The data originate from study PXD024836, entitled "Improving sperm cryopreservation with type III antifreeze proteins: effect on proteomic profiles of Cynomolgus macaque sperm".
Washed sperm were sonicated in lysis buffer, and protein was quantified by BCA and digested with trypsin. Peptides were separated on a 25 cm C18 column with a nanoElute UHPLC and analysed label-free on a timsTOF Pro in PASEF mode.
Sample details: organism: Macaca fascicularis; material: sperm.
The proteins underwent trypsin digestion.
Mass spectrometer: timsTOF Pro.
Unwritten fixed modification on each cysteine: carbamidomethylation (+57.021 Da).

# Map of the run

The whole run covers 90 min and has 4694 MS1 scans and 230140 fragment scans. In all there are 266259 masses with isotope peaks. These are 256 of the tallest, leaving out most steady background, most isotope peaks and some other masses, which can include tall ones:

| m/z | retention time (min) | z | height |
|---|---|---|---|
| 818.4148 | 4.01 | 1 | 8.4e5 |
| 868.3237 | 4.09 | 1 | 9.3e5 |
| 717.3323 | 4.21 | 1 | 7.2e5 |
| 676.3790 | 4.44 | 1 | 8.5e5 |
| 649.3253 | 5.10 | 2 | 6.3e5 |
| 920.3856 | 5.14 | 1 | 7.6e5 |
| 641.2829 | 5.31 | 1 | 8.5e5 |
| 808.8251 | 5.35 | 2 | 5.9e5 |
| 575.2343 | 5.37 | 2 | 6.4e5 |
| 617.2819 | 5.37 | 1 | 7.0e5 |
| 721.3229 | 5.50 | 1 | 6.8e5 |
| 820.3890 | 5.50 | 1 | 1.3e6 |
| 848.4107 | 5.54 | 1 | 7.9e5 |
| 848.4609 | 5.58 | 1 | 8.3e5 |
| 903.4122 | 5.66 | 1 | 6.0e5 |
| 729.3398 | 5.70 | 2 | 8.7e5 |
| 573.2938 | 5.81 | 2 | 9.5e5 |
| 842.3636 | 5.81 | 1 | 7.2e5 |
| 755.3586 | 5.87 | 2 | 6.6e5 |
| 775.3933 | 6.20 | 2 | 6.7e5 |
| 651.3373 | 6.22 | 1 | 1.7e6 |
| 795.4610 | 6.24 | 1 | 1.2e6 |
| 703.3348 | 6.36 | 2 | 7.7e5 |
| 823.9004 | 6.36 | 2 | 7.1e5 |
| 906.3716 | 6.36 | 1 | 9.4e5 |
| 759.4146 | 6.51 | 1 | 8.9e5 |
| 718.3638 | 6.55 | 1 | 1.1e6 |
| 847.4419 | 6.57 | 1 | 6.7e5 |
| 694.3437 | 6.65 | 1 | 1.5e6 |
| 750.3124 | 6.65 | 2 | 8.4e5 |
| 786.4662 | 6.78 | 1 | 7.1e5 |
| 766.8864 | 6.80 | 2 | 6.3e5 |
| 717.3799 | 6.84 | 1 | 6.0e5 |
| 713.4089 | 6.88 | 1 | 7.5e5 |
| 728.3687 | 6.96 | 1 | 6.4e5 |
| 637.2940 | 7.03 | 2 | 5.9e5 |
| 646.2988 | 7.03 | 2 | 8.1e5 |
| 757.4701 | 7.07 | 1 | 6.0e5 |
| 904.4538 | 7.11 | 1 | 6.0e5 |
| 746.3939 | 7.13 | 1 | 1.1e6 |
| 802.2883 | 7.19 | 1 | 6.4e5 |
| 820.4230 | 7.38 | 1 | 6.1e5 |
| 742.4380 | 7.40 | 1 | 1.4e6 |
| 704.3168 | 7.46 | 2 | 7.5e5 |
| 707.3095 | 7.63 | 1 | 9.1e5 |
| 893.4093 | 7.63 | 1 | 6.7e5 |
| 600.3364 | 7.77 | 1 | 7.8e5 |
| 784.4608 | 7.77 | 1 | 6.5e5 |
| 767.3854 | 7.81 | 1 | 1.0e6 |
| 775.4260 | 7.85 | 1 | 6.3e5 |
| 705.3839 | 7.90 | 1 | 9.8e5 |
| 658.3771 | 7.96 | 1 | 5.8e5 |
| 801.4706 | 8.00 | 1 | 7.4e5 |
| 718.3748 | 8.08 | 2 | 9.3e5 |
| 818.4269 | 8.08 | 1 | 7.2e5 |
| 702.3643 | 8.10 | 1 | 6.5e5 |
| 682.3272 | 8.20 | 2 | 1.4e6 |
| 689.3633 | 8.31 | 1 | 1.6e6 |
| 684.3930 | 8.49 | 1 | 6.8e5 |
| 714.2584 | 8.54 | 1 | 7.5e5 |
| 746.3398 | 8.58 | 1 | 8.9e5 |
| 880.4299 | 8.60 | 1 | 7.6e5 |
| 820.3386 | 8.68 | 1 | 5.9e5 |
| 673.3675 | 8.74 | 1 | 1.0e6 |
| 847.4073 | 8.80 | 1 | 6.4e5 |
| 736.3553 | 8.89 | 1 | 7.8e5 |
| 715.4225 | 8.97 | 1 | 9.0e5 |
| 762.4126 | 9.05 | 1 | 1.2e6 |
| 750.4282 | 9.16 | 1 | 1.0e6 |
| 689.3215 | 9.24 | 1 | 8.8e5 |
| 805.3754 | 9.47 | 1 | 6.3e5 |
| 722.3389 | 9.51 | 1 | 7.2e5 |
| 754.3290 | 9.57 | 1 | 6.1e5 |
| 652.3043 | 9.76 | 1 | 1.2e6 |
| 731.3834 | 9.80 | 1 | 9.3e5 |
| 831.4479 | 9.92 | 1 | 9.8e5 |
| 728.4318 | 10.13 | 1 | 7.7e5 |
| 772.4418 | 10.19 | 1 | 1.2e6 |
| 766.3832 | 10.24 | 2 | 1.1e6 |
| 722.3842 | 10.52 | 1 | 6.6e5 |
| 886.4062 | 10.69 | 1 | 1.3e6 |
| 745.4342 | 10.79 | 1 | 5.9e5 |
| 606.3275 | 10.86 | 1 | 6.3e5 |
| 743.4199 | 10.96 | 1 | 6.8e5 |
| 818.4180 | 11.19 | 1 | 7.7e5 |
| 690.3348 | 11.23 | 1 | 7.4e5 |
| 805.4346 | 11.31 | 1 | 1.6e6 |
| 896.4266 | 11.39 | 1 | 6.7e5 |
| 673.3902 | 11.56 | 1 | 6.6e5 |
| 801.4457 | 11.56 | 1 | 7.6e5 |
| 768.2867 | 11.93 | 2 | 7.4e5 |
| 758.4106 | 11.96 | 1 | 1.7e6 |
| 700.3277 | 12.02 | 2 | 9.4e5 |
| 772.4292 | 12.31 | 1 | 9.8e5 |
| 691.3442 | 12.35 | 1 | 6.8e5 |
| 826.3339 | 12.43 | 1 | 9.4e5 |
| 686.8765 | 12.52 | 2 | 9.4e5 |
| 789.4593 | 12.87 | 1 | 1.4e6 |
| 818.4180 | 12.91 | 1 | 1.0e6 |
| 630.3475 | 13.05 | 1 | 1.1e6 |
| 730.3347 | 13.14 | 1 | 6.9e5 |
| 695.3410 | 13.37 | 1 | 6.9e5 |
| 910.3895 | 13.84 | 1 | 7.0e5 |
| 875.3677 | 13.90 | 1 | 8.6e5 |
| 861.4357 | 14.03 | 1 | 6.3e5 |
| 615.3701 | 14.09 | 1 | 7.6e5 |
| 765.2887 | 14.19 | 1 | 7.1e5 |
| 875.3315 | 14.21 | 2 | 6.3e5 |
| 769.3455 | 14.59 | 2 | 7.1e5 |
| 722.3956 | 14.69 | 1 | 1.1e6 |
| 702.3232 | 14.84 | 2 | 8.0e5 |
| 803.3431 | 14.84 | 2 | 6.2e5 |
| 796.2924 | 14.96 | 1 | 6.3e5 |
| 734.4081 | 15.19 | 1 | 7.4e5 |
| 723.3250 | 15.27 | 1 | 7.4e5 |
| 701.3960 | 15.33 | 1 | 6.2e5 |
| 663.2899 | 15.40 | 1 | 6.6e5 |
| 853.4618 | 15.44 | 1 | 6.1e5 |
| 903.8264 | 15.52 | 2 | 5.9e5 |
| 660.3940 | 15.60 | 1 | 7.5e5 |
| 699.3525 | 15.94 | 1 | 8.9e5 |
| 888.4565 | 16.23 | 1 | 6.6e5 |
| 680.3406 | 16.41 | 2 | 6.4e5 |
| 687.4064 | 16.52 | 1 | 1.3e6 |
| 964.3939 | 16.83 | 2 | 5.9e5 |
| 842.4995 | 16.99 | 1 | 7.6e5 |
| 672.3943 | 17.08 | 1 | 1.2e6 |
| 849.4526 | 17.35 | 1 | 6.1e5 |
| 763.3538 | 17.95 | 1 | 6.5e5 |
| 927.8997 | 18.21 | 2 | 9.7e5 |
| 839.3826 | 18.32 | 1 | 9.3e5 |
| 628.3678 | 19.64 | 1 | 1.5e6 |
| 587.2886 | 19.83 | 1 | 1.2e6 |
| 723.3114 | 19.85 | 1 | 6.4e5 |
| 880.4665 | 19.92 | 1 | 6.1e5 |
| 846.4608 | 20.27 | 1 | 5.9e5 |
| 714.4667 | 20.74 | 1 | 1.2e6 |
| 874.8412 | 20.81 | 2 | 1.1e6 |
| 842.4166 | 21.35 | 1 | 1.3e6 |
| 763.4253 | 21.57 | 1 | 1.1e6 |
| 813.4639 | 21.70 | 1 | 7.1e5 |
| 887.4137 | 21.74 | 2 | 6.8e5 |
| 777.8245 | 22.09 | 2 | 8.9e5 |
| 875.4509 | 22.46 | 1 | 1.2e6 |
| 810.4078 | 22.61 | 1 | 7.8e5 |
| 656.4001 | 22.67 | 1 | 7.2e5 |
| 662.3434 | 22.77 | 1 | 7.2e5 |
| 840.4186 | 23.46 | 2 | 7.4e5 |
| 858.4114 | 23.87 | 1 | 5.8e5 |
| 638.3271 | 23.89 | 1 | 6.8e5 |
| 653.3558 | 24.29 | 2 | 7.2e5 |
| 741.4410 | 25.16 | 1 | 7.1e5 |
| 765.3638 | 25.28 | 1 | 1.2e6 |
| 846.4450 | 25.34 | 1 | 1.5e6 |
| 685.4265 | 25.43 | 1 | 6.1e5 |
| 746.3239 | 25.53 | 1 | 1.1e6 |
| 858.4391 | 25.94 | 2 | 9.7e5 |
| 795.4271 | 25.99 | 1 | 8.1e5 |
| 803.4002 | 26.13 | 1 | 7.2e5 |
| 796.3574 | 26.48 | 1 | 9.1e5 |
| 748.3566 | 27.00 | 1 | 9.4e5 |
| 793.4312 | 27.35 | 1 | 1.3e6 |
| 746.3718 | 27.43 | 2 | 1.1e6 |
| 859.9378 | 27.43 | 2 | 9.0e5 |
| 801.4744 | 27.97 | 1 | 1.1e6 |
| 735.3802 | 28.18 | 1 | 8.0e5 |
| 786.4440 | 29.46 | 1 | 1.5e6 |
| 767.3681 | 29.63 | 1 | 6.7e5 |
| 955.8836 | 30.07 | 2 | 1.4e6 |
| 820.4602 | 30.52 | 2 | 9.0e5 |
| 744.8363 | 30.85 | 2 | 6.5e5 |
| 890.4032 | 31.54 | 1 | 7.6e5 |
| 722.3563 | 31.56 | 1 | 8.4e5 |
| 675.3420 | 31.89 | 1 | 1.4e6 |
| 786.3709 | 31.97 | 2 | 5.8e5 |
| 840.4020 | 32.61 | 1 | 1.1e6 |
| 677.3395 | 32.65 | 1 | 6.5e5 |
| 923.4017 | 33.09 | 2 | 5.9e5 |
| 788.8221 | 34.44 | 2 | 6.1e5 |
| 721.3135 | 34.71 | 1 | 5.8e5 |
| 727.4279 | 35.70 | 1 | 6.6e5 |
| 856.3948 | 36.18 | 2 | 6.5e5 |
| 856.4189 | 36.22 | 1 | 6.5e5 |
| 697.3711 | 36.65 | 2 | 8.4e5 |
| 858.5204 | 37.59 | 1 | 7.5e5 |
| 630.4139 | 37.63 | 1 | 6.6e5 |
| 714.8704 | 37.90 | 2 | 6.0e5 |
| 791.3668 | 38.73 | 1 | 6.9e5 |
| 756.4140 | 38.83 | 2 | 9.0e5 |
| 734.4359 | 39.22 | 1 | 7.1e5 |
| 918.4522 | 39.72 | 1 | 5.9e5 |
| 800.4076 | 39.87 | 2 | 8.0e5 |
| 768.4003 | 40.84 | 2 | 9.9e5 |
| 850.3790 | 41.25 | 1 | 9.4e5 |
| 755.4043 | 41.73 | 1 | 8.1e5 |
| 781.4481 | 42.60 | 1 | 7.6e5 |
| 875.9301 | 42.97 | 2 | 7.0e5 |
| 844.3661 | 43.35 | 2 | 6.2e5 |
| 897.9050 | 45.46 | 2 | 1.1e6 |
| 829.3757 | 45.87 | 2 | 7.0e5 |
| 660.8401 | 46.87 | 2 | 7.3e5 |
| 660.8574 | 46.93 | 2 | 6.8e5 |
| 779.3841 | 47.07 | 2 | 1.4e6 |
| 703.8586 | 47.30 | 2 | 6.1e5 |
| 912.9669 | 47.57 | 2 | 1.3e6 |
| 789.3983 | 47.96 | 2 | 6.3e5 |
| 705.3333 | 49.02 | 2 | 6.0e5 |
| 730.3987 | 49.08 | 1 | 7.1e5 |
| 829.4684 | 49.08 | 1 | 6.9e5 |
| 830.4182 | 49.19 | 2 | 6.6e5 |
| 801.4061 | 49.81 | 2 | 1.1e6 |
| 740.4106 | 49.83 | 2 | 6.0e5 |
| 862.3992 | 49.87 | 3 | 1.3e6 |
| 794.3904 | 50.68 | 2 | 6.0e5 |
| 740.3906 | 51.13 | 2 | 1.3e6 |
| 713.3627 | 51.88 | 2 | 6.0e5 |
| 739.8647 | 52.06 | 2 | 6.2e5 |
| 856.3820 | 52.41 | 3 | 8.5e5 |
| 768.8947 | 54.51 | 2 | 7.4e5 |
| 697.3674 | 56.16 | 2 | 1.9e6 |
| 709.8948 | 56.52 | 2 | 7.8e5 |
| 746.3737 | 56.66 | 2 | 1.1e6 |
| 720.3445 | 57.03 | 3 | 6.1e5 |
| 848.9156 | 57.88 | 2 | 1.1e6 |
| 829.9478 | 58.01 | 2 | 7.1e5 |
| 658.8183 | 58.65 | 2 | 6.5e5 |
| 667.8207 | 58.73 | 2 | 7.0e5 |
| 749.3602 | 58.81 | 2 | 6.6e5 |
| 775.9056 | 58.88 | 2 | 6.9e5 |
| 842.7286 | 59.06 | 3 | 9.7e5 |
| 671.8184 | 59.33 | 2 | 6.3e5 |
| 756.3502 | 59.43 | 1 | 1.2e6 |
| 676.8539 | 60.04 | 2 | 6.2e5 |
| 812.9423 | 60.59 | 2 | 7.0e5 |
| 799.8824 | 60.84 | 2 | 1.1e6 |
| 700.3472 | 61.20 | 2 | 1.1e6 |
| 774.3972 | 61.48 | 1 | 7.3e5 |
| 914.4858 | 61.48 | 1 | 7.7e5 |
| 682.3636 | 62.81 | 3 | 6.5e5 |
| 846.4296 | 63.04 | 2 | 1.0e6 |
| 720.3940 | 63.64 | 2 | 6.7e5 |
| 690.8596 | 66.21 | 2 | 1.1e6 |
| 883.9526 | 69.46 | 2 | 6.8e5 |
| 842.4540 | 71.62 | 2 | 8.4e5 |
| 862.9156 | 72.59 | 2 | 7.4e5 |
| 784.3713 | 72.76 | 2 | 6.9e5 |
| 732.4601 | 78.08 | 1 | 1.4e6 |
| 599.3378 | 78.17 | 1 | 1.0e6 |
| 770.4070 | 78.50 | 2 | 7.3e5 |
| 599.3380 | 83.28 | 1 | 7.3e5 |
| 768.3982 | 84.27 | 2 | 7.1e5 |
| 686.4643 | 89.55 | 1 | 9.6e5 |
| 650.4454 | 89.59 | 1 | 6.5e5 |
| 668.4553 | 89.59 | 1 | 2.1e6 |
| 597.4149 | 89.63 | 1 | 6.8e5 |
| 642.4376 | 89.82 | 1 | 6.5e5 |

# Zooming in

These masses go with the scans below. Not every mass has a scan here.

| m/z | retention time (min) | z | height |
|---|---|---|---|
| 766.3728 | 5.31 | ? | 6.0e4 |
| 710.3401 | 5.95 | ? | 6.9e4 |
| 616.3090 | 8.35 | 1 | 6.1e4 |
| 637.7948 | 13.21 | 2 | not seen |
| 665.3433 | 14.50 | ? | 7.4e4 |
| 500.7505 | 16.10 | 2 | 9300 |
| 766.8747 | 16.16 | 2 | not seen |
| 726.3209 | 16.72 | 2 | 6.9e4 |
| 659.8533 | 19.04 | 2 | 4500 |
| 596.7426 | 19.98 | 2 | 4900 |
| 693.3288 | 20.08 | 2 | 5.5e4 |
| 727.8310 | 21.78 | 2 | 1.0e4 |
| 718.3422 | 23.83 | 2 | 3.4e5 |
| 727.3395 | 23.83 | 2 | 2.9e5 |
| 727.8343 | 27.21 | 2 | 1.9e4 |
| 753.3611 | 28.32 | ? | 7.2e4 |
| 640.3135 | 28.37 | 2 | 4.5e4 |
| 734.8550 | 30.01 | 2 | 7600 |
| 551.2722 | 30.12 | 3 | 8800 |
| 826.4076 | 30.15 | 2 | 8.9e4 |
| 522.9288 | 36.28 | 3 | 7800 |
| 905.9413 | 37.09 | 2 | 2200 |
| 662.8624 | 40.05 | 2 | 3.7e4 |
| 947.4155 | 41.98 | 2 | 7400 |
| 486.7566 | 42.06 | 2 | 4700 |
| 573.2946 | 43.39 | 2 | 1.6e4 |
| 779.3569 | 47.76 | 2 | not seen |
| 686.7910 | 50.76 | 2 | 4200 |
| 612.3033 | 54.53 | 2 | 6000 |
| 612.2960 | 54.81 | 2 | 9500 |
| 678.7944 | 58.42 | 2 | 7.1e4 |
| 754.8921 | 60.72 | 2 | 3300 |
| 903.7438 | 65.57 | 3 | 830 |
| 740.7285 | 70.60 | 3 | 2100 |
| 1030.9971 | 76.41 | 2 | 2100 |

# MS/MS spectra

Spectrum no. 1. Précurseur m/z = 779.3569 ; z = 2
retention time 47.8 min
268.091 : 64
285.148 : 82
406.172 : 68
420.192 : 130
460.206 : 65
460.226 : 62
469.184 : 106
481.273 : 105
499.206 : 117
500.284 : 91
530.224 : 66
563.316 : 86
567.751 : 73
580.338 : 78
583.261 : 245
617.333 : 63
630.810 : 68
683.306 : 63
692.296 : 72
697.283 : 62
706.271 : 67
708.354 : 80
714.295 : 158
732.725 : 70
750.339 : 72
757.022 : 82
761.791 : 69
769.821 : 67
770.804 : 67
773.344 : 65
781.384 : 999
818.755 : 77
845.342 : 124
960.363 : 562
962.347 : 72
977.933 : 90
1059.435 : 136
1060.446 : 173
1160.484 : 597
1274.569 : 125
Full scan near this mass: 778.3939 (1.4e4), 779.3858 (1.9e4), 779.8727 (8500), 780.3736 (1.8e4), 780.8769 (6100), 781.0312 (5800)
Plausible peptides:
- VGQITVDMMYGGMR (prob. 90%)
What each peak is: b(5)-18 = 481.273; y(9)^2 = 530.224; b(6)-18 = 580.338; y(5) = 583.261; y(6)-17 = 697.283; y(6) = 714.295; y(7) = 845.342; y(8) = 960.363; y(9) = 1059.435; y(9) M+1 = 1060.446; y(10) = 1160.484

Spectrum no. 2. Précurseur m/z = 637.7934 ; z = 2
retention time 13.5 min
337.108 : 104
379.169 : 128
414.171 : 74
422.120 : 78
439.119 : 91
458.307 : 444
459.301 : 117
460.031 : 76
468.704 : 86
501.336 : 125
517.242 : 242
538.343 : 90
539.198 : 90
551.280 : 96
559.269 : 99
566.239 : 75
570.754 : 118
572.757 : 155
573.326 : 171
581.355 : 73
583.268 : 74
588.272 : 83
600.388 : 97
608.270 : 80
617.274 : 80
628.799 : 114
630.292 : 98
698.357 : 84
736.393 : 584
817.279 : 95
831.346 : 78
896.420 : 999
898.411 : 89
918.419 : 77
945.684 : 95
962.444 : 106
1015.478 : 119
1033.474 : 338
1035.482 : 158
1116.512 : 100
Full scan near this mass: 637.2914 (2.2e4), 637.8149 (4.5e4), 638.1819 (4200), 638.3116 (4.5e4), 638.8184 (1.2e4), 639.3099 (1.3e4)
Plausible peptides:
- GTT[Dehydrated]HCYDGLLR (prob. 75%)
- GT[Dehydrated]THCYDGLLR (prob. 15%)
Same sequence; the site is what is uncertain.
What each peak is, taking the likeliest candidate: b(4) = 379.169; y(4) = 458.307; y(8)^2 = 517.242; b(5) = 539.198; y(5) = 573.326; y(6) = 736.393; b(7) = 817.279; y(7) = 896.420; y(8)-18 = 1015.478; y(8) = 1033.474; y(9) = 1116.512

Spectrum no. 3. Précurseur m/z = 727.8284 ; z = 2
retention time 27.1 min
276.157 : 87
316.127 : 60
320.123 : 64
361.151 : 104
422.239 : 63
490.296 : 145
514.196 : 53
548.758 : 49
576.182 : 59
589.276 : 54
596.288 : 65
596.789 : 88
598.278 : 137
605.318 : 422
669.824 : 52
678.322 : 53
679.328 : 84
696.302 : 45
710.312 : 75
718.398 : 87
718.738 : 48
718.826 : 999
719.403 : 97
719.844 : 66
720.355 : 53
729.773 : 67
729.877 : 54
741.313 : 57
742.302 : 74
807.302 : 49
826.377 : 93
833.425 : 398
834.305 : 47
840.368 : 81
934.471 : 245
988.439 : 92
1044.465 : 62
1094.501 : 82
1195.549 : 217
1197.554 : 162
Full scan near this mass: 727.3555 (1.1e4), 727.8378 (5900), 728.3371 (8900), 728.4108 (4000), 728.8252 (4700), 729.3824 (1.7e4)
Plausible peptides:
- QMTCTDIN[Deamidated]TLTR (prob. 99%)
What each peak is: b(3) = 361.151; y(4) = 490.296; y(10)-18^2 = 589.276; y(10)^2 = 598.278; y(5) = 605.318; y(6) = 718.398; prec-18^2 = 718.826; y(7) = 833.425; y(8) = 934.471; y(9) = 1094.501; y(10) = 1195.549

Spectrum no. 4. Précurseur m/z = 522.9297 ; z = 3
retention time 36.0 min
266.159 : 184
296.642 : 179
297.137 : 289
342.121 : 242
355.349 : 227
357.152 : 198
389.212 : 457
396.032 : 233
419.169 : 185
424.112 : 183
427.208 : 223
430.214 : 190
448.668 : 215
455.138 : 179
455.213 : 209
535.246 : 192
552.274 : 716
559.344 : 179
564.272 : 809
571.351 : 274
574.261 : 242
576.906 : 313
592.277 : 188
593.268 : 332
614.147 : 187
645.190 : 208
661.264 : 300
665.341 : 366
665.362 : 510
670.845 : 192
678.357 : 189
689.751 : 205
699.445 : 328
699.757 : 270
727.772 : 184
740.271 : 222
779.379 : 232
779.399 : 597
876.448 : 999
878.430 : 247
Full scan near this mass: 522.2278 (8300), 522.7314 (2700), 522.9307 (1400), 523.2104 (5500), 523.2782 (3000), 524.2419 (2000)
Plausible peptides:
- PEDIHVPNIYVDR (prob. 99%)
What each peak is: b(5)^2 = 296.642; b(3) = 342.121; y(3) = 389.212; y(7)-17^2 = 430.214; b(4) = 455.213; y(4)-17 = 535.246; y(4) = 552.274; a(5) = 564.272; b(5)-18 = 574.261; b(5) = 592.277; y(5) = 665.362; y(11)^2 = 670.845; y(6) = 779.399; y(7) = 876.448

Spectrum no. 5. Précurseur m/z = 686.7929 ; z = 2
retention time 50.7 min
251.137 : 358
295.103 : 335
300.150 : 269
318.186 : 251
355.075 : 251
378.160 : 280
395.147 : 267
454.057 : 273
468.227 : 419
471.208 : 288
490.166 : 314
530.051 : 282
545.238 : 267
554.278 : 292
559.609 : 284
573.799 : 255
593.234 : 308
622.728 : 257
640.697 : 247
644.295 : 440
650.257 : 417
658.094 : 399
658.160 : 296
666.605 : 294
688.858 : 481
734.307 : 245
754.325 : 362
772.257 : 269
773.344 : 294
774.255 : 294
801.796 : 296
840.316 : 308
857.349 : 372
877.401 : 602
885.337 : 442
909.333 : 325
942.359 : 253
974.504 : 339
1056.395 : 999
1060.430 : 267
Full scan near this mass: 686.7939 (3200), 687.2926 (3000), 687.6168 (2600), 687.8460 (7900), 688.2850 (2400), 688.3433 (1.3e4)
Plausible peptides:
- MFGSSM[Oxidation]DLGNLGQ (prob. 55%)
- M[Oxidation]FGSSMDLGNLGQ (prob. 30%)
Same sequence; the site is what is uncertain.
What each peak is, taking the likeliest candidate: y(3)-17 = 300.150; b(6)-64 = 593.234; b(7) = 772.257; a(8) = 857.349; b(8) = 885.337; b(9) = 942.359; b(10) = 1056.395

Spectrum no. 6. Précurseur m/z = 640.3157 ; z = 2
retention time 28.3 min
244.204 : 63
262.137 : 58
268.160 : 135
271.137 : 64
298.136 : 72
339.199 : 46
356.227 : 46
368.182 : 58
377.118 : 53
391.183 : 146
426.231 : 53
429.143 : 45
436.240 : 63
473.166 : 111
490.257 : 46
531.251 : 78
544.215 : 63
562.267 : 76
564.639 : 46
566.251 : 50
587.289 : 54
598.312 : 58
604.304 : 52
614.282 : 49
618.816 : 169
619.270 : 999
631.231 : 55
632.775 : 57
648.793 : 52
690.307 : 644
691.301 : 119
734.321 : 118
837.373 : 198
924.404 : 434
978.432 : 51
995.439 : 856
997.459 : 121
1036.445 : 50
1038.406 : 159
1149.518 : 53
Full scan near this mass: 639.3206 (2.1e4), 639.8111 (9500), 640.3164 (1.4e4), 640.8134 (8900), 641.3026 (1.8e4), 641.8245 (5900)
Plausible peptides:
- LK[Carbamyl]ASFAPMEDK (prob. 75%)
- [Carbamyl]-LKASFAPMEDK (prob. 15%)
Same sequence; the site is what is uncertain.
What each peak is, taking the likeliest candidate: y(2) = 262.137; b(2)-17 = 268.160; b(3)-17 = 339.199; b(3) = 356.227; y(3) = 391.183; b(4)-17 = 426.231; internal PMED = 473.166; y(5) = 619.270; y(6) = 690.307; y(7) = 837.373; y(8) = 924.404; y(9) = 995.439; y(10)-17 = 1149.518

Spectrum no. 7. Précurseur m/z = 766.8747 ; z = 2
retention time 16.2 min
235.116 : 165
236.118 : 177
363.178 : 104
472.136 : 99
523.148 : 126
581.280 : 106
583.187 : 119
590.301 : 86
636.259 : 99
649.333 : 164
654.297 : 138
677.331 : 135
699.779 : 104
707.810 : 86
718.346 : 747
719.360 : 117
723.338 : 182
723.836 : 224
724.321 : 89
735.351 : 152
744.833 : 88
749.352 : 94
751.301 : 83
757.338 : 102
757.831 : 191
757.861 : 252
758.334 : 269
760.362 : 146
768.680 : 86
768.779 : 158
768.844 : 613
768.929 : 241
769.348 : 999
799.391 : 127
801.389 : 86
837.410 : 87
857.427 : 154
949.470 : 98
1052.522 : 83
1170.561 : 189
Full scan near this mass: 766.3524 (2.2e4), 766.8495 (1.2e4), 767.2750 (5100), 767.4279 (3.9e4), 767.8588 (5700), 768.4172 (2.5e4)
Plausible peptides:
- PHQGSGLGPGTYSFK (prob. 70%)
What each peak is: b(2) = 235.116; b(3) = 363.178; a(7) = 649.333; b(7) = 677.331; y(14)^2 = 718.346; prec-18^2 = 757.861; y(7) = 799.391; y(12) = 1170.561

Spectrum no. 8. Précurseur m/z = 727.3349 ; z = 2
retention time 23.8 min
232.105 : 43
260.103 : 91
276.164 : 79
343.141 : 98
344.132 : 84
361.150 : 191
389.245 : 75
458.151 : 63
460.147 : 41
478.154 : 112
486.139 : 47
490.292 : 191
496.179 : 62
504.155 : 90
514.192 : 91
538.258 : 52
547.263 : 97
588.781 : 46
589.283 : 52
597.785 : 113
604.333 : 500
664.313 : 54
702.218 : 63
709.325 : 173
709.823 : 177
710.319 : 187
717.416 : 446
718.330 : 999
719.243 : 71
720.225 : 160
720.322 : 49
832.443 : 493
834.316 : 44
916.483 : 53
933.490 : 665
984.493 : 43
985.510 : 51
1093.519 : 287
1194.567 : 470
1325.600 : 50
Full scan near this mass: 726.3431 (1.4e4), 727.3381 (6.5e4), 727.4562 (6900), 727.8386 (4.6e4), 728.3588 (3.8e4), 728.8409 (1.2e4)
Compared with scan 3, this peptide measures about 0.99 Da lighter. Recurring here: that scan's b(3) and y(4). Moved by the same mass: scan 3's y(5) to 604.333, y(6) to 717.416, y(7) to 832.443, y(8) to 933.490, y(9) to 1093.519.
Plausible peptides:
- QMTCTDINTLTR (prob. 99%)
What each peak is: a(2) = 232.105; b(2) = 260.103; y(2) = 276.164; b(3)-18 = 343.141; b(3) = 361.150; y(3) = 389.245; internal TCTD = 478.154; y(4) = 490.292; b(4)-17 = 504.155; y(9)-18^2 = 538.258; y(9)^2 = 547.263; y(10)-18^2 = 588.781; y(10)-18^2 M+1 = 589.283; y(10)^2 = 597.785; y(5) = 604.333; y(6) = 717.416; prec-18^2 = 718.330; b(6)-18 = 719.243; b(6)-17 = 720.225; y(7) = 832.443; y(8) = 933.490; y(9) = 1093.519; y(10) = 1194.567; y(11) = 1325.600

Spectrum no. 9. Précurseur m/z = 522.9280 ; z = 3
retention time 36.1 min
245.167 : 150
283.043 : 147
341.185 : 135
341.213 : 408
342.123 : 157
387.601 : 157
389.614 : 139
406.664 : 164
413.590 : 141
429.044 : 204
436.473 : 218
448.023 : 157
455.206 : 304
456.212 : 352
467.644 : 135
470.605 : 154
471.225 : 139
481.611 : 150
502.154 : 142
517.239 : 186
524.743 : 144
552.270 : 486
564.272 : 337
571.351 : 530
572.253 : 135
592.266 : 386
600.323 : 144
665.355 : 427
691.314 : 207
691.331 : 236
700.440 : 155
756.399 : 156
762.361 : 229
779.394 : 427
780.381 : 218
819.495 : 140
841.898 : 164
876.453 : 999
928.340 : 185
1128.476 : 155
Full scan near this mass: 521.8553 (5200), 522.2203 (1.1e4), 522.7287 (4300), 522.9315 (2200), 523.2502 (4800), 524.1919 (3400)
Same precursor as scan 4 and at about the same time. Recurring here: that scan's b(3), b(4), b(5), y(4), y(5), y(6) and y(7).
Plausible peptides:
- PEDIHVPNIYVDR (prob. 99%)
What each peak is: b(3) = 342.123; b(4) = 455.206; y(4) = 552.270; a(5) = 564.272; b(5) = 592.266; y(5) = 665.355; b(6) = 691.331; y(6)-17 = 762.361; y(6) = 779.394; y(7) = 876.453

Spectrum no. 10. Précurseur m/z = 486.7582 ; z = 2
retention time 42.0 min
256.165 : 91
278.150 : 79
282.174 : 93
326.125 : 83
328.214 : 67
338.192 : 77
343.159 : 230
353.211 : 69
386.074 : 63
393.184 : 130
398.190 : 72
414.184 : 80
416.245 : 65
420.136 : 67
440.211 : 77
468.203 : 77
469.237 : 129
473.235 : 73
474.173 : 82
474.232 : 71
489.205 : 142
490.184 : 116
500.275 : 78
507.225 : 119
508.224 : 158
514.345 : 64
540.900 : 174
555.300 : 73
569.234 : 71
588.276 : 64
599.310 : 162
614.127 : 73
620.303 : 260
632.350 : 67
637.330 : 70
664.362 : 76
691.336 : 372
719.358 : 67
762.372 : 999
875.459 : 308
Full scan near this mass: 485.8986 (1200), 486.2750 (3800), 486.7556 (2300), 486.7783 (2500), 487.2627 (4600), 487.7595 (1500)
Plausible peptides:
- PIAAINDMK (prob. 99%)
What each peak is: internal IAA = 256.165; y(2) = 278.150; b(3) = 282.174; internal IND = 343.159; b(4) = 353.211; y(3) = 393.184; y(4)-18 = 489.205; y(4)-17 = 490.184; y(4) = 507.225; y(5) = 620.303; y(6) = 691.336; y(7) = 762.372; y(8) = 875.459

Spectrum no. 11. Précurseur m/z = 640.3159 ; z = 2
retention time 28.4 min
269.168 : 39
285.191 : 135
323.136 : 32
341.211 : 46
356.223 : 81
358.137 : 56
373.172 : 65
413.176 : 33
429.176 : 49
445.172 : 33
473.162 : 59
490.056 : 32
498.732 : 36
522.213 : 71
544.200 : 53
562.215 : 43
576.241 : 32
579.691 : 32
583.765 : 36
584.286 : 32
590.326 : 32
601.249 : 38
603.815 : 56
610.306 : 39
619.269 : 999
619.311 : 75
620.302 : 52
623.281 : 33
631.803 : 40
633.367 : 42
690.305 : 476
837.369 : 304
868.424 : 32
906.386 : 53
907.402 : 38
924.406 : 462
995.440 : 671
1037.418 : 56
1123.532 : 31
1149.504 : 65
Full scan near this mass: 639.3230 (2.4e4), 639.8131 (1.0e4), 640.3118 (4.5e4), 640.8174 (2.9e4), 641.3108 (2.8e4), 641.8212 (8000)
Plausible peptides:
- LK[Carbamyl]ASFAPMEDK (prob. 90%)
What each peak is: b(2) = 285.191; b(3) = 356.223; internal PME = 358.137; y(3)-18 = 373.172; internal APME = 429.176; internal PMED = 473.162; y(4) = 522.213; y(10)^2 = 583.765; b(5) = 590.326; y(5)-18 = 601.249; y(5) = 619.269; prec-17^2 = 631.803; y(6) = 690.305; y(7) = 837.369; y(8)-18 = 906.386; y(8) = 924.406; y(9) = 995.440; y(10)-17 = 1149.504

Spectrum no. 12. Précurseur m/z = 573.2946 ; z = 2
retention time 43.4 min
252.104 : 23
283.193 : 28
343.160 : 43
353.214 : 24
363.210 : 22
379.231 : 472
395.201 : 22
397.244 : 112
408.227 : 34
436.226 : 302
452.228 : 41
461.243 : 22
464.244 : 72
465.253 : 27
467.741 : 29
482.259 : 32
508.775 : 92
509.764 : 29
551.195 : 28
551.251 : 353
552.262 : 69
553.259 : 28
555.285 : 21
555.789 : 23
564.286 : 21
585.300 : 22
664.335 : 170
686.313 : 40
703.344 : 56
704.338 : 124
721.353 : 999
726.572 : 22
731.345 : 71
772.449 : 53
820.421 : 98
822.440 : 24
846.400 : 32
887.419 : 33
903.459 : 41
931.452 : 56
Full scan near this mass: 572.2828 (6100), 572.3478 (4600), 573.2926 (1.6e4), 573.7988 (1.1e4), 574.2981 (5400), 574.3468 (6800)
Plausible peptides:
- ELTVGIN[Ammonia-loss]GFGR (prob. 35%)
What each peak is: y(4) = 436.226; b(5)-18 = 482.259; y(10)^2 = 508.775; prec-18^2 = 564.286; y(7)-17 = 686.313; y(7) = 703.344; y(9) = 903.459

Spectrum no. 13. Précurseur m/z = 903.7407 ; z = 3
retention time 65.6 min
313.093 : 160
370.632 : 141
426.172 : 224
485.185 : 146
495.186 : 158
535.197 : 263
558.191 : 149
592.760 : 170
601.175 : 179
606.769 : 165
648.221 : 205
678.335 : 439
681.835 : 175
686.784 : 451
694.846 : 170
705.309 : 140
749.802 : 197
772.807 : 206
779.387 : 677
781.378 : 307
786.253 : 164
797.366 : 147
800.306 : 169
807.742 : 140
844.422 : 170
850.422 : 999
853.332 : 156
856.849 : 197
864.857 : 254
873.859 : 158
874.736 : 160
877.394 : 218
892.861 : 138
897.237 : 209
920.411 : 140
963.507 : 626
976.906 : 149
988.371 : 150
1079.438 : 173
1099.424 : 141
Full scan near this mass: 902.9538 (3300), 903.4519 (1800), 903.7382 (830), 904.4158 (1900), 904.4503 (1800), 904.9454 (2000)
Plausible peptides:
- CTCYK[Carbamyl]TEIICCTLIATPVGYDK (prob. 30%)
What each peak is: internal ICCT = 535.197; b(9)^2 = 606.769; y(6) = 678.335; b(10)^2 = 686.784; y(7) = 779.387; y(8) = 850.422; b(13)-18^2 = 864.857; b(13)^2 = 873.859; y(9) = 963.507

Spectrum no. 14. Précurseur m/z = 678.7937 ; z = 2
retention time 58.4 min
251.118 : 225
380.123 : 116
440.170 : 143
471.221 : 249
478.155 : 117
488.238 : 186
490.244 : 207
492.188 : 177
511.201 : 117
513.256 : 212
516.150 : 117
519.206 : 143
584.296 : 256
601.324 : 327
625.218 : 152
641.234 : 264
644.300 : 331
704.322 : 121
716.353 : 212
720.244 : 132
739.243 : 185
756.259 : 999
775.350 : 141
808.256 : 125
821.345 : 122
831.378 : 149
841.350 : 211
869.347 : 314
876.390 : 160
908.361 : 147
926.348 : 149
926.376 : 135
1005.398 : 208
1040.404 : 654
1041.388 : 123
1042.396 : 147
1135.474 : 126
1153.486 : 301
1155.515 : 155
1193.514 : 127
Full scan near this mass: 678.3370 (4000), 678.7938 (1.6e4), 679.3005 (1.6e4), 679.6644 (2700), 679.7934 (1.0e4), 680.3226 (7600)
Plausible peptides:
- MFGSSMDLGNLGQ (prob. 99%)
What each peak is: a(2) = 251.118; y(5)-17 = 471.221; y(5) = 488.238; b(5)-18 = 492.188; y(6)-17 = 584.296; y(6) = 601.324; b(6) = 641.234; y(7) = 716.353; b(7) = 756.259; a(8) = 841.350; b(8) = 869.347; b(9)-18 = 908.361; b(10) = 1040.404; b(11)-18 = 1135.474; b(11) = 1153.486

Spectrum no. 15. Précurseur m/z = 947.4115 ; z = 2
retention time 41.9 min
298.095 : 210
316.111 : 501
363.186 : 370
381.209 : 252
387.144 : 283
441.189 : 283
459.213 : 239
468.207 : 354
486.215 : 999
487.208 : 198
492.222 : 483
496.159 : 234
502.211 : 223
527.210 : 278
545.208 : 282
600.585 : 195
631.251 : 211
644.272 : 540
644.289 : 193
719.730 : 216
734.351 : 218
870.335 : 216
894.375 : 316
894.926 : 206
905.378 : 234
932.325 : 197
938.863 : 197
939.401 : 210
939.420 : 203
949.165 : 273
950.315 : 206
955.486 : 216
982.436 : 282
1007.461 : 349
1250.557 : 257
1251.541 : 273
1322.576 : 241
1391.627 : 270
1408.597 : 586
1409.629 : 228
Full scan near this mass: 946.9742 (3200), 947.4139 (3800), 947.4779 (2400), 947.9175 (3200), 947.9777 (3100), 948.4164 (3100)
Plausible peptides:
- EGEAVSAGDALCEIETDK (prob. 99%)
What each peak is: b(3)-18 = 298.095; b(3) = 316.111; y(3) = 363.186; b(4) = 387.144; b(5)-18 = 468.207; b(5) = 486.215; y(4) = 492.222; b(7) = 644.289; y(6) = 734.351; y(7) = 894.375; b(11)-18 = 982.436; y(8) = 1007.461; y(11) = 1250.557; y(13) = 1408.597

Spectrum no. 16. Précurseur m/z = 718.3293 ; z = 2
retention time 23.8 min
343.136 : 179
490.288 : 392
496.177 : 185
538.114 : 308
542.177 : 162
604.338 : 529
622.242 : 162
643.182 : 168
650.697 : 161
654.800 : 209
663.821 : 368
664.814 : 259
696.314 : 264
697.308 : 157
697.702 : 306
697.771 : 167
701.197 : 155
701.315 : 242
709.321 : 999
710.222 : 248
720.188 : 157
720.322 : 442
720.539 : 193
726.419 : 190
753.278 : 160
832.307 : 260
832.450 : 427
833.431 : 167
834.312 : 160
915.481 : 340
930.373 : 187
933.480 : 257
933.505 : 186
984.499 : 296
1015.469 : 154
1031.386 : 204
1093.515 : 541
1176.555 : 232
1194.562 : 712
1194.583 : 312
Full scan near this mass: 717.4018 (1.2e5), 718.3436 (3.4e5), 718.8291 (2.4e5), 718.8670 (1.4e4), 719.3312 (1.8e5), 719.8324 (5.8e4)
Plausible peptides: no peptide assigned

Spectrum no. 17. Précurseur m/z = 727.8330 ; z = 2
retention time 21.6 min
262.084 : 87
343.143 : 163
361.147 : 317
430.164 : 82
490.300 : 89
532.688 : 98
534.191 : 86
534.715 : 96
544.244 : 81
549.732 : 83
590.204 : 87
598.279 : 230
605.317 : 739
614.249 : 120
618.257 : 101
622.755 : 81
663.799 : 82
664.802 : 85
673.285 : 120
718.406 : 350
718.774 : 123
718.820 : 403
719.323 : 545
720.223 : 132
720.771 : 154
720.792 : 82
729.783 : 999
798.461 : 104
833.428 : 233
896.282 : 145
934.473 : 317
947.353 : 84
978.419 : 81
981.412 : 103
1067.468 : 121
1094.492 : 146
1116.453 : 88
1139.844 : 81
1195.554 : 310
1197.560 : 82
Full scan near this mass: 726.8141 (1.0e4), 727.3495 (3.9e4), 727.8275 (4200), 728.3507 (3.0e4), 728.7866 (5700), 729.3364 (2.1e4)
The same precursor as scan 3, but 6 min earlier. The peaks in common include that scan's y(4), y(5), y(6), y(7), y(8), y(9), y(10) and y(10)^2.
Plausible peptides:
- QMTCTDIN[Deamidated]TLTR (prob. 90%)
What each peak is: internal TC = 262.084; b(3)-18 = 343.143; b(3) = 361.147; y(4) = 490.300; y(10)^2 = 598.279; y(5) = 605.317; y(11)^2 = 663.799; y(6) = 718.406; prec-18^2 = 718.820; prec-17^2 = 719.323; b(6)-17 = 720.223; y(7) = 833.428; y(8) = 934.473; b(8)-18 = 947.353; y(9) = 1094.492; y(10) = 1195.554

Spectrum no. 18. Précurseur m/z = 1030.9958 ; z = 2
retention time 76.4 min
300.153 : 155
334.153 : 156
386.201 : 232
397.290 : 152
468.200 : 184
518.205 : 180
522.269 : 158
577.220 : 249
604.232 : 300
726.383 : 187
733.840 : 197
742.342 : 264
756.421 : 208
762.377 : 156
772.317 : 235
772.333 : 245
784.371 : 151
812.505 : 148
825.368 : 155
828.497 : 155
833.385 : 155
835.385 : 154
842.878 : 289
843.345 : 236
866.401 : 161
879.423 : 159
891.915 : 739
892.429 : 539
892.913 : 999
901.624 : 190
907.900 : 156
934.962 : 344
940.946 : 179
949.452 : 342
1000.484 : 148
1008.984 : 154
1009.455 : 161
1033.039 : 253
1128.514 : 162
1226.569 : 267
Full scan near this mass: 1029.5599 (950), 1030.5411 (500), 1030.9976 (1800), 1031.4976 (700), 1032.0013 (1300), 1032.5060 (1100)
Plausible peptides:
- DAICGSPAAGLNVGNATNVIF (prob. 50%)
What each peak is: b(3) = 300.153; b(6) = 604.232; b(8) = 772.333; b(9)-18 = 825.368; b(13) = 1226.569

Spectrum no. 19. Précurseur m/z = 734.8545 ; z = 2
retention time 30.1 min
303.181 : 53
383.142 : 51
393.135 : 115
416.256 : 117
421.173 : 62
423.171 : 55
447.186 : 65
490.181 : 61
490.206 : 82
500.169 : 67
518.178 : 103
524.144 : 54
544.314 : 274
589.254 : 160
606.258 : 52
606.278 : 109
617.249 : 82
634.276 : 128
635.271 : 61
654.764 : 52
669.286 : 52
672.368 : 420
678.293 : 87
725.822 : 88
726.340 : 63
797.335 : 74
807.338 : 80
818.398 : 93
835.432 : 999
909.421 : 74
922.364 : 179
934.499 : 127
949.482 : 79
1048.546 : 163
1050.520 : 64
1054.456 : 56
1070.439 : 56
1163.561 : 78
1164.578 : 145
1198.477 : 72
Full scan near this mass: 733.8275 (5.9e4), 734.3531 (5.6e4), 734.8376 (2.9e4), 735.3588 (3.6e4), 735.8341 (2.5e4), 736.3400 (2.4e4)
Plausible peptides:
- AAYDNVYQQLQR (prob. 99%)
What each peak is: internal YDN = 393.135; y(3) = 416.256; b(4) = 421.173; b(5)-17 = 518.178; y(4) = 544.314; a(6) = 606.278; b(6)-17 = 617.249; b(6) = 634.276; y(5) = 672.368; prec-17^2 = 726.340; b(7) = 797.335; y(6)-17 = 818.398; y(6) = 835.432; y(7) = 934.499; y(8) = 1048.546; y(9) = 1163.561

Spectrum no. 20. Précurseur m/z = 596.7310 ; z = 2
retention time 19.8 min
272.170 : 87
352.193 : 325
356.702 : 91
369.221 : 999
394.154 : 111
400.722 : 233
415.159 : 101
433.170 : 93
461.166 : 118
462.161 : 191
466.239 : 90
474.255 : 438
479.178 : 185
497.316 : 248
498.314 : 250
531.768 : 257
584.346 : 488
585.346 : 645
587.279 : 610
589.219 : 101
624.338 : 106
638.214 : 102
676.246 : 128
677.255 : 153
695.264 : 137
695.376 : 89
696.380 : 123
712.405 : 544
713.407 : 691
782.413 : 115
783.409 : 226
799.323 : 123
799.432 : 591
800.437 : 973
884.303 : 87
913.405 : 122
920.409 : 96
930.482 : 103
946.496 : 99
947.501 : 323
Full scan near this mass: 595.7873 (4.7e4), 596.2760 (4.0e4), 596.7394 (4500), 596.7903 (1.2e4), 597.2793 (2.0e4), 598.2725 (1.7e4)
Plausible peptides: not identified

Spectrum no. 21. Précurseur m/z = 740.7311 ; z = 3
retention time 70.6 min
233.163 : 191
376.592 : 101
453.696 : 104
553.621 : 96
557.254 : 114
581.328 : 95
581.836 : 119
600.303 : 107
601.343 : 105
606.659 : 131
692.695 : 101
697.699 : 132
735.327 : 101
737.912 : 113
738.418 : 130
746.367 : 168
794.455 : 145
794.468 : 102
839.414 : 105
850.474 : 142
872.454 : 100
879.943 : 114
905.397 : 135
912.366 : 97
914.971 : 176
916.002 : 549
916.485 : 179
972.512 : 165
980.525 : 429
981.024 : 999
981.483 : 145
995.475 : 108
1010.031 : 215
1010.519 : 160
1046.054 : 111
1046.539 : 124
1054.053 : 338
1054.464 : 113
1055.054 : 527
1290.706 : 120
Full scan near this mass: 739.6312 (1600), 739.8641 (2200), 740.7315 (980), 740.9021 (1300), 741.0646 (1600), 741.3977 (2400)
Plausible peptides:
- LFEDQLALEHLDRPQLVAL (prob. 90%)
What each peak is: a(2) = 233.163; y(10)^2 = 581.328; y(13)^2 = 737.912; y(13)^2 M+1 = 738.418; b(6) = 746.367; y(14)^2 = 794.468; y(16)^2 = 916.002; y(17)^2 = 980.525; y(17)^2 M+1 = 981.024; y(18)^2 = 1054.053; y(11) = 1290.706

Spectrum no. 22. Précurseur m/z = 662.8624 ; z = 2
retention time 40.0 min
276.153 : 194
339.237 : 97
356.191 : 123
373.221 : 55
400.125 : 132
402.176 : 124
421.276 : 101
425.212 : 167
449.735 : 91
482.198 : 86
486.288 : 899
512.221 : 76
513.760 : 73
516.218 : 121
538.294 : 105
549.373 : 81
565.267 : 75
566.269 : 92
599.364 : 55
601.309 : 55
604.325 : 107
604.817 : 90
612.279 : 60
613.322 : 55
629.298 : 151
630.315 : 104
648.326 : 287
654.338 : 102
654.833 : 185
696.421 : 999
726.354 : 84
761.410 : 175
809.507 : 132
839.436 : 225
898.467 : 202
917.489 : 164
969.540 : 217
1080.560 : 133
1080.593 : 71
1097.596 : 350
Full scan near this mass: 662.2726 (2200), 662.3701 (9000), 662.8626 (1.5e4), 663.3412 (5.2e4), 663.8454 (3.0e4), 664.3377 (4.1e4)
Plausible peptides:
- VQQCIPLPLKE (prob. 99%)
What each peak is: y(2) = 276.153; internal PLK = 339.237; b(3) = 356.191; internal QCI = 402.176; internal IPLP = 421.276; y(4) = 486.288; b(4) = 516.218; internal PLPLK = 549.373; y(5) = 599.364; a(5) = 601.309; y(10)-18^2 = 604.325; y(10)-17^2 = 604.817; b(5)-17 = 612.279; y(10)^2 = 613.322; b(5) = 629.298; y(6) = 696.421; b(6) = 726.354; y(7) = 809.507; b(7) = 839.436; y(8) = 969.540; y(9)-17 = 1080.560; y(9) = 1097.596

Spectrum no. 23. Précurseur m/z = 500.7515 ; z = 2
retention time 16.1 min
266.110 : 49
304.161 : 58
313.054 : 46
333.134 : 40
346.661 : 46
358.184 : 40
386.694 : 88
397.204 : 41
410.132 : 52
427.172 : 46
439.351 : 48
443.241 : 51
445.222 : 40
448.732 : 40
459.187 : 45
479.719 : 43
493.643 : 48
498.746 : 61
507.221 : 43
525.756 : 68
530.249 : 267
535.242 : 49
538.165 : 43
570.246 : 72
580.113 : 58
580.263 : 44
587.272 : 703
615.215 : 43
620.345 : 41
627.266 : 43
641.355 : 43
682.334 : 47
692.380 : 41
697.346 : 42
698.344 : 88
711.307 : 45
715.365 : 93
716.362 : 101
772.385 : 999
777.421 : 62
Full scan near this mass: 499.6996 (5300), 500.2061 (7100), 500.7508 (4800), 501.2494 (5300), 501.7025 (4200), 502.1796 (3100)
Plausible peptides:
- DIGKGPEER (prob. 99%)
What each peak is: y(2) = 304.161; y(6)^2 = 358.184; y(7)^2 = 386.694; b(4)-17 = 397.204; y(8)^2 = 443.241; y(4) = 530.249; y(5)-17 = 570.246; y(5) = 587.272; b(7) = 697.346; y(6)-17 = 698.344; y(6) = 715.365; y(7) = 772.385

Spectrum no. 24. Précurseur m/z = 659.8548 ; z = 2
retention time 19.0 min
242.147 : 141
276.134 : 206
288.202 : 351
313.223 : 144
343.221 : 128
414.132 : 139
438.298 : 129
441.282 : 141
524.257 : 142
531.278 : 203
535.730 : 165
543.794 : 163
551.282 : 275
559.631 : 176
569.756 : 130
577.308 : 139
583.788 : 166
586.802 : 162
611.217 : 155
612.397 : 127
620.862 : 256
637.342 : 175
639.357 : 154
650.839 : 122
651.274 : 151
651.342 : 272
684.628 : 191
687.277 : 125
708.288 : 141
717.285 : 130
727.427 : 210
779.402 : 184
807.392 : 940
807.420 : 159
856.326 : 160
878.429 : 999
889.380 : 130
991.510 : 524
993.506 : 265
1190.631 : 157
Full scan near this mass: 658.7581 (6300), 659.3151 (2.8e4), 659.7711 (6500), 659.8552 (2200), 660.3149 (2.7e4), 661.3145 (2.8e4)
Plausible peptides:
- KAQIAFNEELR (prob. 99%)
What each peak is: internal QI = 242.147; y(2) = 288.202; b(4) = 441.282; y(9)-18^2 = 551.282; y(10)-18^2 = 586.802; prec-18^2 = 650.839; prec-17^2 = 651.342; y(6) = 807.392; y(7) = 878.429; y(8) = 991.510; y(10) = 1190.631

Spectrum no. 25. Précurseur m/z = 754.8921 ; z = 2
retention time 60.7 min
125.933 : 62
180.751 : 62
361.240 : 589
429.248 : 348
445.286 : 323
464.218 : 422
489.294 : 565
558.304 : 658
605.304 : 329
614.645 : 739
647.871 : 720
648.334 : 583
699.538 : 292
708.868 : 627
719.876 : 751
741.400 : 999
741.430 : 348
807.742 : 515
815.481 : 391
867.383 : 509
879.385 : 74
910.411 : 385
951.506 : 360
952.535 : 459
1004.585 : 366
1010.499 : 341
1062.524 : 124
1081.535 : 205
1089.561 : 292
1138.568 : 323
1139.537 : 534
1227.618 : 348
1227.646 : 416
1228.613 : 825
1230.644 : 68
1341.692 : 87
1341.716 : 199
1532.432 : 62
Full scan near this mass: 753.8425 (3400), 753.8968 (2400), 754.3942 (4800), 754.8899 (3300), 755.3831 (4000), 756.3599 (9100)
Plausible peptides:
- APIFESDFIQITK (prob. 80%)
What each peak is: y(3) = 361.240; b(4) = 429.248; y(4) = 489.294; y(10)-18^2 = 605.304; y(8) = 951.506; y(9)-18 = 1062.524; y(10) = 1227.618

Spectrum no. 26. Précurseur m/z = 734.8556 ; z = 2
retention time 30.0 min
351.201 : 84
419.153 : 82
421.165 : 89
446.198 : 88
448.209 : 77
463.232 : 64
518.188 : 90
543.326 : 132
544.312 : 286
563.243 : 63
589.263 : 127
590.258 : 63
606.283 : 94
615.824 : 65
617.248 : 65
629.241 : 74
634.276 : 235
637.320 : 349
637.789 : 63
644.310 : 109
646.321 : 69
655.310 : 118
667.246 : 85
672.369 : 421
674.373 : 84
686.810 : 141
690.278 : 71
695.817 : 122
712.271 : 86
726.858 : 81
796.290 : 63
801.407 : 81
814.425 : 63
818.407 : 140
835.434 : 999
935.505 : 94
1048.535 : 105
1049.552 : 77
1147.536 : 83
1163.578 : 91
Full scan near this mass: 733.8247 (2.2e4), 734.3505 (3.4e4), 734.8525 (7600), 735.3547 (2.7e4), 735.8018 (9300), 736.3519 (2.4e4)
The same precursor as scan 19 and at about the same time. The peaks in common include scan 19's b(4), b(6), y(4), y(5), y(6), y(8) and y(9).
Plausible peptides:
- AAYDNVYQQLQR (prob. 90%)
What each peak is: b(4) = 421.165; b(5)-17 = 518.188; y(4) = 544.312; a(6) = 606.283; b(6)-17 = 617.248; b(6) = 634.276; y(10)-17^2 = 655.310; y(5) = 672.369; y(6)-17 = 818.407; y(6) = 835.434; y(8) = 1048.535; y(9) = 1163.578

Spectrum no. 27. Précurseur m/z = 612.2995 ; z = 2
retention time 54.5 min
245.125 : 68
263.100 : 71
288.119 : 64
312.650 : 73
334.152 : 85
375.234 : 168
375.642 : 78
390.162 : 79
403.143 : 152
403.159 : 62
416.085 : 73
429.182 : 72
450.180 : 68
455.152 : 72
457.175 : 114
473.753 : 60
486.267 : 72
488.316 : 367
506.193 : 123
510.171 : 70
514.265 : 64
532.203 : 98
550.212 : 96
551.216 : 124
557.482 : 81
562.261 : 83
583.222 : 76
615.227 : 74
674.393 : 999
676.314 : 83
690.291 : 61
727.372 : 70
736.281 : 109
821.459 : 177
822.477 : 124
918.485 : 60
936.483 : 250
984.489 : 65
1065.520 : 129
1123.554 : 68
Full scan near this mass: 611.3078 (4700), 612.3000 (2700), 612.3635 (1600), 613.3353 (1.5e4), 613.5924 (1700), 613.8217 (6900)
Plausible peptides:
- TGEDFWILSR (prob. 99%)
What each peak is: y(2)-17 = 245.125; internal DF = 263.100; b(3) = 288.119; internal FW = 334.152; y(3) = 375.234; b(4) = 403.143; y(4) = 488.316; b(5)-18 = 532.203; b(5) = 550.212; internal DFWI = 562.261; y(5) = 674.393; b(6) = 736.281; y(6) = 821.459; y(7)-18 = 918.485; y(7) = 936.483; y(8) = 1065.520

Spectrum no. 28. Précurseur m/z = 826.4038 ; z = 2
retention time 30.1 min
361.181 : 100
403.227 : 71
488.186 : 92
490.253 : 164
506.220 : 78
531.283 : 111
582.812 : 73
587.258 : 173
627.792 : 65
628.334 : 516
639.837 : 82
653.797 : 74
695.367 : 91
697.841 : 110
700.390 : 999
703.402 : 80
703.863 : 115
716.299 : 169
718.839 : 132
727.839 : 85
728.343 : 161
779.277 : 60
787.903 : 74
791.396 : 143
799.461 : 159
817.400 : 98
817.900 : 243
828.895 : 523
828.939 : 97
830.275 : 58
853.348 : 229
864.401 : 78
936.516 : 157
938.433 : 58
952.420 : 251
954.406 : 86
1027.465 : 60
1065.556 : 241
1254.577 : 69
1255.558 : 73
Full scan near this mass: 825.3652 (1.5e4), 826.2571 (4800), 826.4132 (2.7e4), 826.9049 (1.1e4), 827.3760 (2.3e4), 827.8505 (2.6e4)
Plausible peptides:
- NMQNVEHVPLSLDR (prob. 99%)
What each peak is: y(3) = 403.227; b(4) = 488.186; y(4) = 490.253; y(10)^2 = 582.812; b(5) = 587.258; y(11)^2 = 639.837; y(6) = 700.390; y(12)^2 = 703.863; b(6) = 716.299; y(7) = 799.461; prec-18^2 = 817.400; prec-17^2 = 817.900; b(7) = 853.348; y(8) = 936.516; b(8) = 952.420; y(9) = 1065.556

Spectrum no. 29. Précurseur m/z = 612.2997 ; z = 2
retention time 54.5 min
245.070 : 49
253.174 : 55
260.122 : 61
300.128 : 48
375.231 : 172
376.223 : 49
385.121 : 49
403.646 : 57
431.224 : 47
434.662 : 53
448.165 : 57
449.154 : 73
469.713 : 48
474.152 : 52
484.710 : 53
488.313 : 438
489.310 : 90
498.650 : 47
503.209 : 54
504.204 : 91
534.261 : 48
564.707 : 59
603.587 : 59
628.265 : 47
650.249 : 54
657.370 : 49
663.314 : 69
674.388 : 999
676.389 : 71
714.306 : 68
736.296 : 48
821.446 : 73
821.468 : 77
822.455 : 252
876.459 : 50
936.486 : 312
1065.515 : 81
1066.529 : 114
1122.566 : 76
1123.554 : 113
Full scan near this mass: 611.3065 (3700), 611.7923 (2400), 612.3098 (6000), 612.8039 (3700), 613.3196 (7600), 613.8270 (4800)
Same precursor as scan 27 and at about the same time. The peaks in common include scan 27's b(6), y(3), y(4), y(5), y(6), y(7) and y(8).
Plausible peptides:
- TGEDFWILSR (prob. 99%)
What each peak is: a(3) = 260.122; y(3) = 375.231; y(4) = 488.313; y(5)-17 = 657.370; y(5) = 674.388; b(6) = 736.296; y(6) = 821.468; y(7) = 936.486; y(8) = 1065.515; y(9) = 1122.566

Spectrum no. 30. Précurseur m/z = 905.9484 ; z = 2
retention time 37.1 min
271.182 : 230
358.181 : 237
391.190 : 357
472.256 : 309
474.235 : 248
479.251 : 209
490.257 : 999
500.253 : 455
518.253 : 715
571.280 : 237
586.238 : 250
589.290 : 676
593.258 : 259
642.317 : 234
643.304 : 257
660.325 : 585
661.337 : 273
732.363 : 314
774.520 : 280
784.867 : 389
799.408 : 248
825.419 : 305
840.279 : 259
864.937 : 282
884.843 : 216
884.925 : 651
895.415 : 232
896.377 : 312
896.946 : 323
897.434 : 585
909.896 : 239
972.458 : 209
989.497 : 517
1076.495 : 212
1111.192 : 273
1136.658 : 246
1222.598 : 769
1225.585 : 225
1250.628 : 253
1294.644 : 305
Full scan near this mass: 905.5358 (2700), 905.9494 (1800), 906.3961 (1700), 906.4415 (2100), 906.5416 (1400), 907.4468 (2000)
Plausible peptides: not identified

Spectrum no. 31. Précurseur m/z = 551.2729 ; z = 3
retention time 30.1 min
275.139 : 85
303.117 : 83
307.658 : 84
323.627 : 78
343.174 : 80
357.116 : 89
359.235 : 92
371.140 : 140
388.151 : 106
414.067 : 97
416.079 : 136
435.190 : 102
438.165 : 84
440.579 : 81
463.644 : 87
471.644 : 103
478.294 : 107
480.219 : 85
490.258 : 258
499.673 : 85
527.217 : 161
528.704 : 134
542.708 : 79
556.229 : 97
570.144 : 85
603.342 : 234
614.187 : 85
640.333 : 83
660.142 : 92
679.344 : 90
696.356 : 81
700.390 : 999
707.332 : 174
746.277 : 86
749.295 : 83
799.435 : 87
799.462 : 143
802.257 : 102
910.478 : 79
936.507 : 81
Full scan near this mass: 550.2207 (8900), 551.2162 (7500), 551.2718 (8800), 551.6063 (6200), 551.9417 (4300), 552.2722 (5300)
Same neutral mass as scan 28, at another charge and at about the same time. Recurring here: scan 28's y(4), y(6) and y(7).
Plausible peptides:
- NMQNVEHVPLSLDR (prob. 90%)
What each peak is: b(3)-17 = 357.116; internal NVEH = 480.219; y(4) = 490.258; y(5) = 603.342; y(6) = 700.390; y(7) = 799.462

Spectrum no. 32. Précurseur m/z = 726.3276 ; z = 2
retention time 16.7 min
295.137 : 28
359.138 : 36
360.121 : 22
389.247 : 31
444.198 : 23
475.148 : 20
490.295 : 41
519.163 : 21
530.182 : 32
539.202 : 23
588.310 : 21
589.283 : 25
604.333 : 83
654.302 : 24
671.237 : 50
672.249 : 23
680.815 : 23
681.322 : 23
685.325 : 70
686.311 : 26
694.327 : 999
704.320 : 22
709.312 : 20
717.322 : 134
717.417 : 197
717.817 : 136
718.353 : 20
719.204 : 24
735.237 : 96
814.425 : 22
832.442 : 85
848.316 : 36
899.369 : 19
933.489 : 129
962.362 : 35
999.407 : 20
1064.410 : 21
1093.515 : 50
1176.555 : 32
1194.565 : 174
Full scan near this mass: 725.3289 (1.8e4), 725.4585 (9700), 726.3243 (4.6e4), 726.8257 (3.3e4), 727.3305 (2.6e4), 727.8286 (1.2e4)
Compared with scan 8, the neutral mass is about 2.01 Da lighter. Shared peaks include scan 8's y(3), y(4), y(5), y(6), y(7), y(8) and y(9). Moved by the same mass: scan 8's b(3) to 359.138.
Plausible peptides:
- QM[Oxidation]T[Dehydrated]CTDINTLTR (prob. 70%)
What each peak is: b(3)-64 = 295.137; b(3) = 359.138; y(3) = 389.247; y(4) = 490.295; b(4) = 519.163; y(5) = 604.333; b(6)-64 = 671.237; prec-64^2 = 694.327; prec-18^2 = 717.322; y(6) = 717.417; prec-17^2 = 717.817; b(6) = 735.237; y(7)-18 = 814.425; y(7) = 832.442; b(7) = 848.316; y(8) = 933.489; b(8) = 962.362; b(9)-64 = 999.407; y(9) = 1093.515; y(10) = 1176.555

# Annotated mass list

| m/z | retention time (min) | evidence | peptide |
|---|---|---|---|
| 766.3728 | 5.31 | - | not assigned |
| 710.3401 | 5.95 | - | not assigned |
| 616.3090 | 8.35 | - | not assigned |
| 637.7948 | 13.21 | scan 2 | GTT[Dehydrated]HCYDGLLR (site uncertain) |
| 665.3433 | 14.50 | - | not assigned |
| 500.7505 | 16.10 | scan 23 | DIGKGPEER |
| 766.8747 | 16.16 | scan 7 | PHQGSGLGPGTYSFK (uncertain) |
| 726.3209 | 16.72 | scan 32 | QM[Oxidation]T[Dehydrated]CTDINTLTR (uncertain) |
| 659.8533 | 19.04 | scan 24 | KAQIAFNEELR |
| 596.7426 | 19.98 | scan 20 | not assigned |
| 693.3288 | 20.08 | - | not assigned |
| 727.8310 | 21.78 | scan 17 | QMTCTDIN[Deamidated]TLTR |
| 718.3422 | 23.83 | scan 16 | not assigned |
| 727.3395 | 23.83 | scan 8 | QMTCTDINTLTR |
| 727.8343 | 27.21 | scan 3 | QMTCTDIN[Deamidated]TLTR |
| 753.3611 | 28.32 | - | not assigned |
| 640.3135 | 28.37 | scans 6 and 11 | LK[Carbamyl]ASFAPMEDK |
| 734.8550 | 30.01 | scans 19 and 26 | AAYDNVYQQLQR |
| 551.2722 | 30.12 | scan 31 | NMQNVEHVPLSLDR |
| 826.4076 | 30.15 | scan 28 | NMQNVEHVPLSLDR |
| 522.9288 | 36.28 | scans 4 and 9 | PEDIHVPNIYVDR |
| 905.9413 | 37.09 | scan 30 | not assigned |
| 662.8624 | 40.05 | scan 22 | VQQCIPLPLKE |
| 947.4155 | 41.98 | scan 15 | EGEAVSAGDALCEIETDK |
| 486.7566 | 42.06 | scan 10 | PIAAINDMK |
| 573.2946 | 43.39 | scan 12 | ELTVGIN[Ammonia-loss]GFGR (only a guess) |
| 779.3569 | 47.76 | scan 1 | VGQITVDMMYGGMR |
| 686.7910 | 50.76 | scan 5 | MFGSSM[Oxidation]DLGNLGQ (site uncertain) |
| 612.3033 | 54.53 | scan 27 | TGEDFWILSR |
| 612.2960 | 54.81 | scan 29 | TGEDFWILSR |
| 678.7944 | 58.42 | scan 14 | MFGSSMDLGNLGQ |
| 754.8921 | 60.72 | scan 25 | APIFESDFIQITK (uncertain) |
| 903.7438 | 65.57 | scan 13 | CTCYK[Carbamyl]TEIICCTLIATPVGYDK (only a guess) |
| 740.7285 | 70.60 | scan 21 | LFEDQLALEHLDRPQLVAL |
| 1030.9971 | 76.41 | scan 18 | DAICGSPAAGLNVGNATNVIF (uncertain) |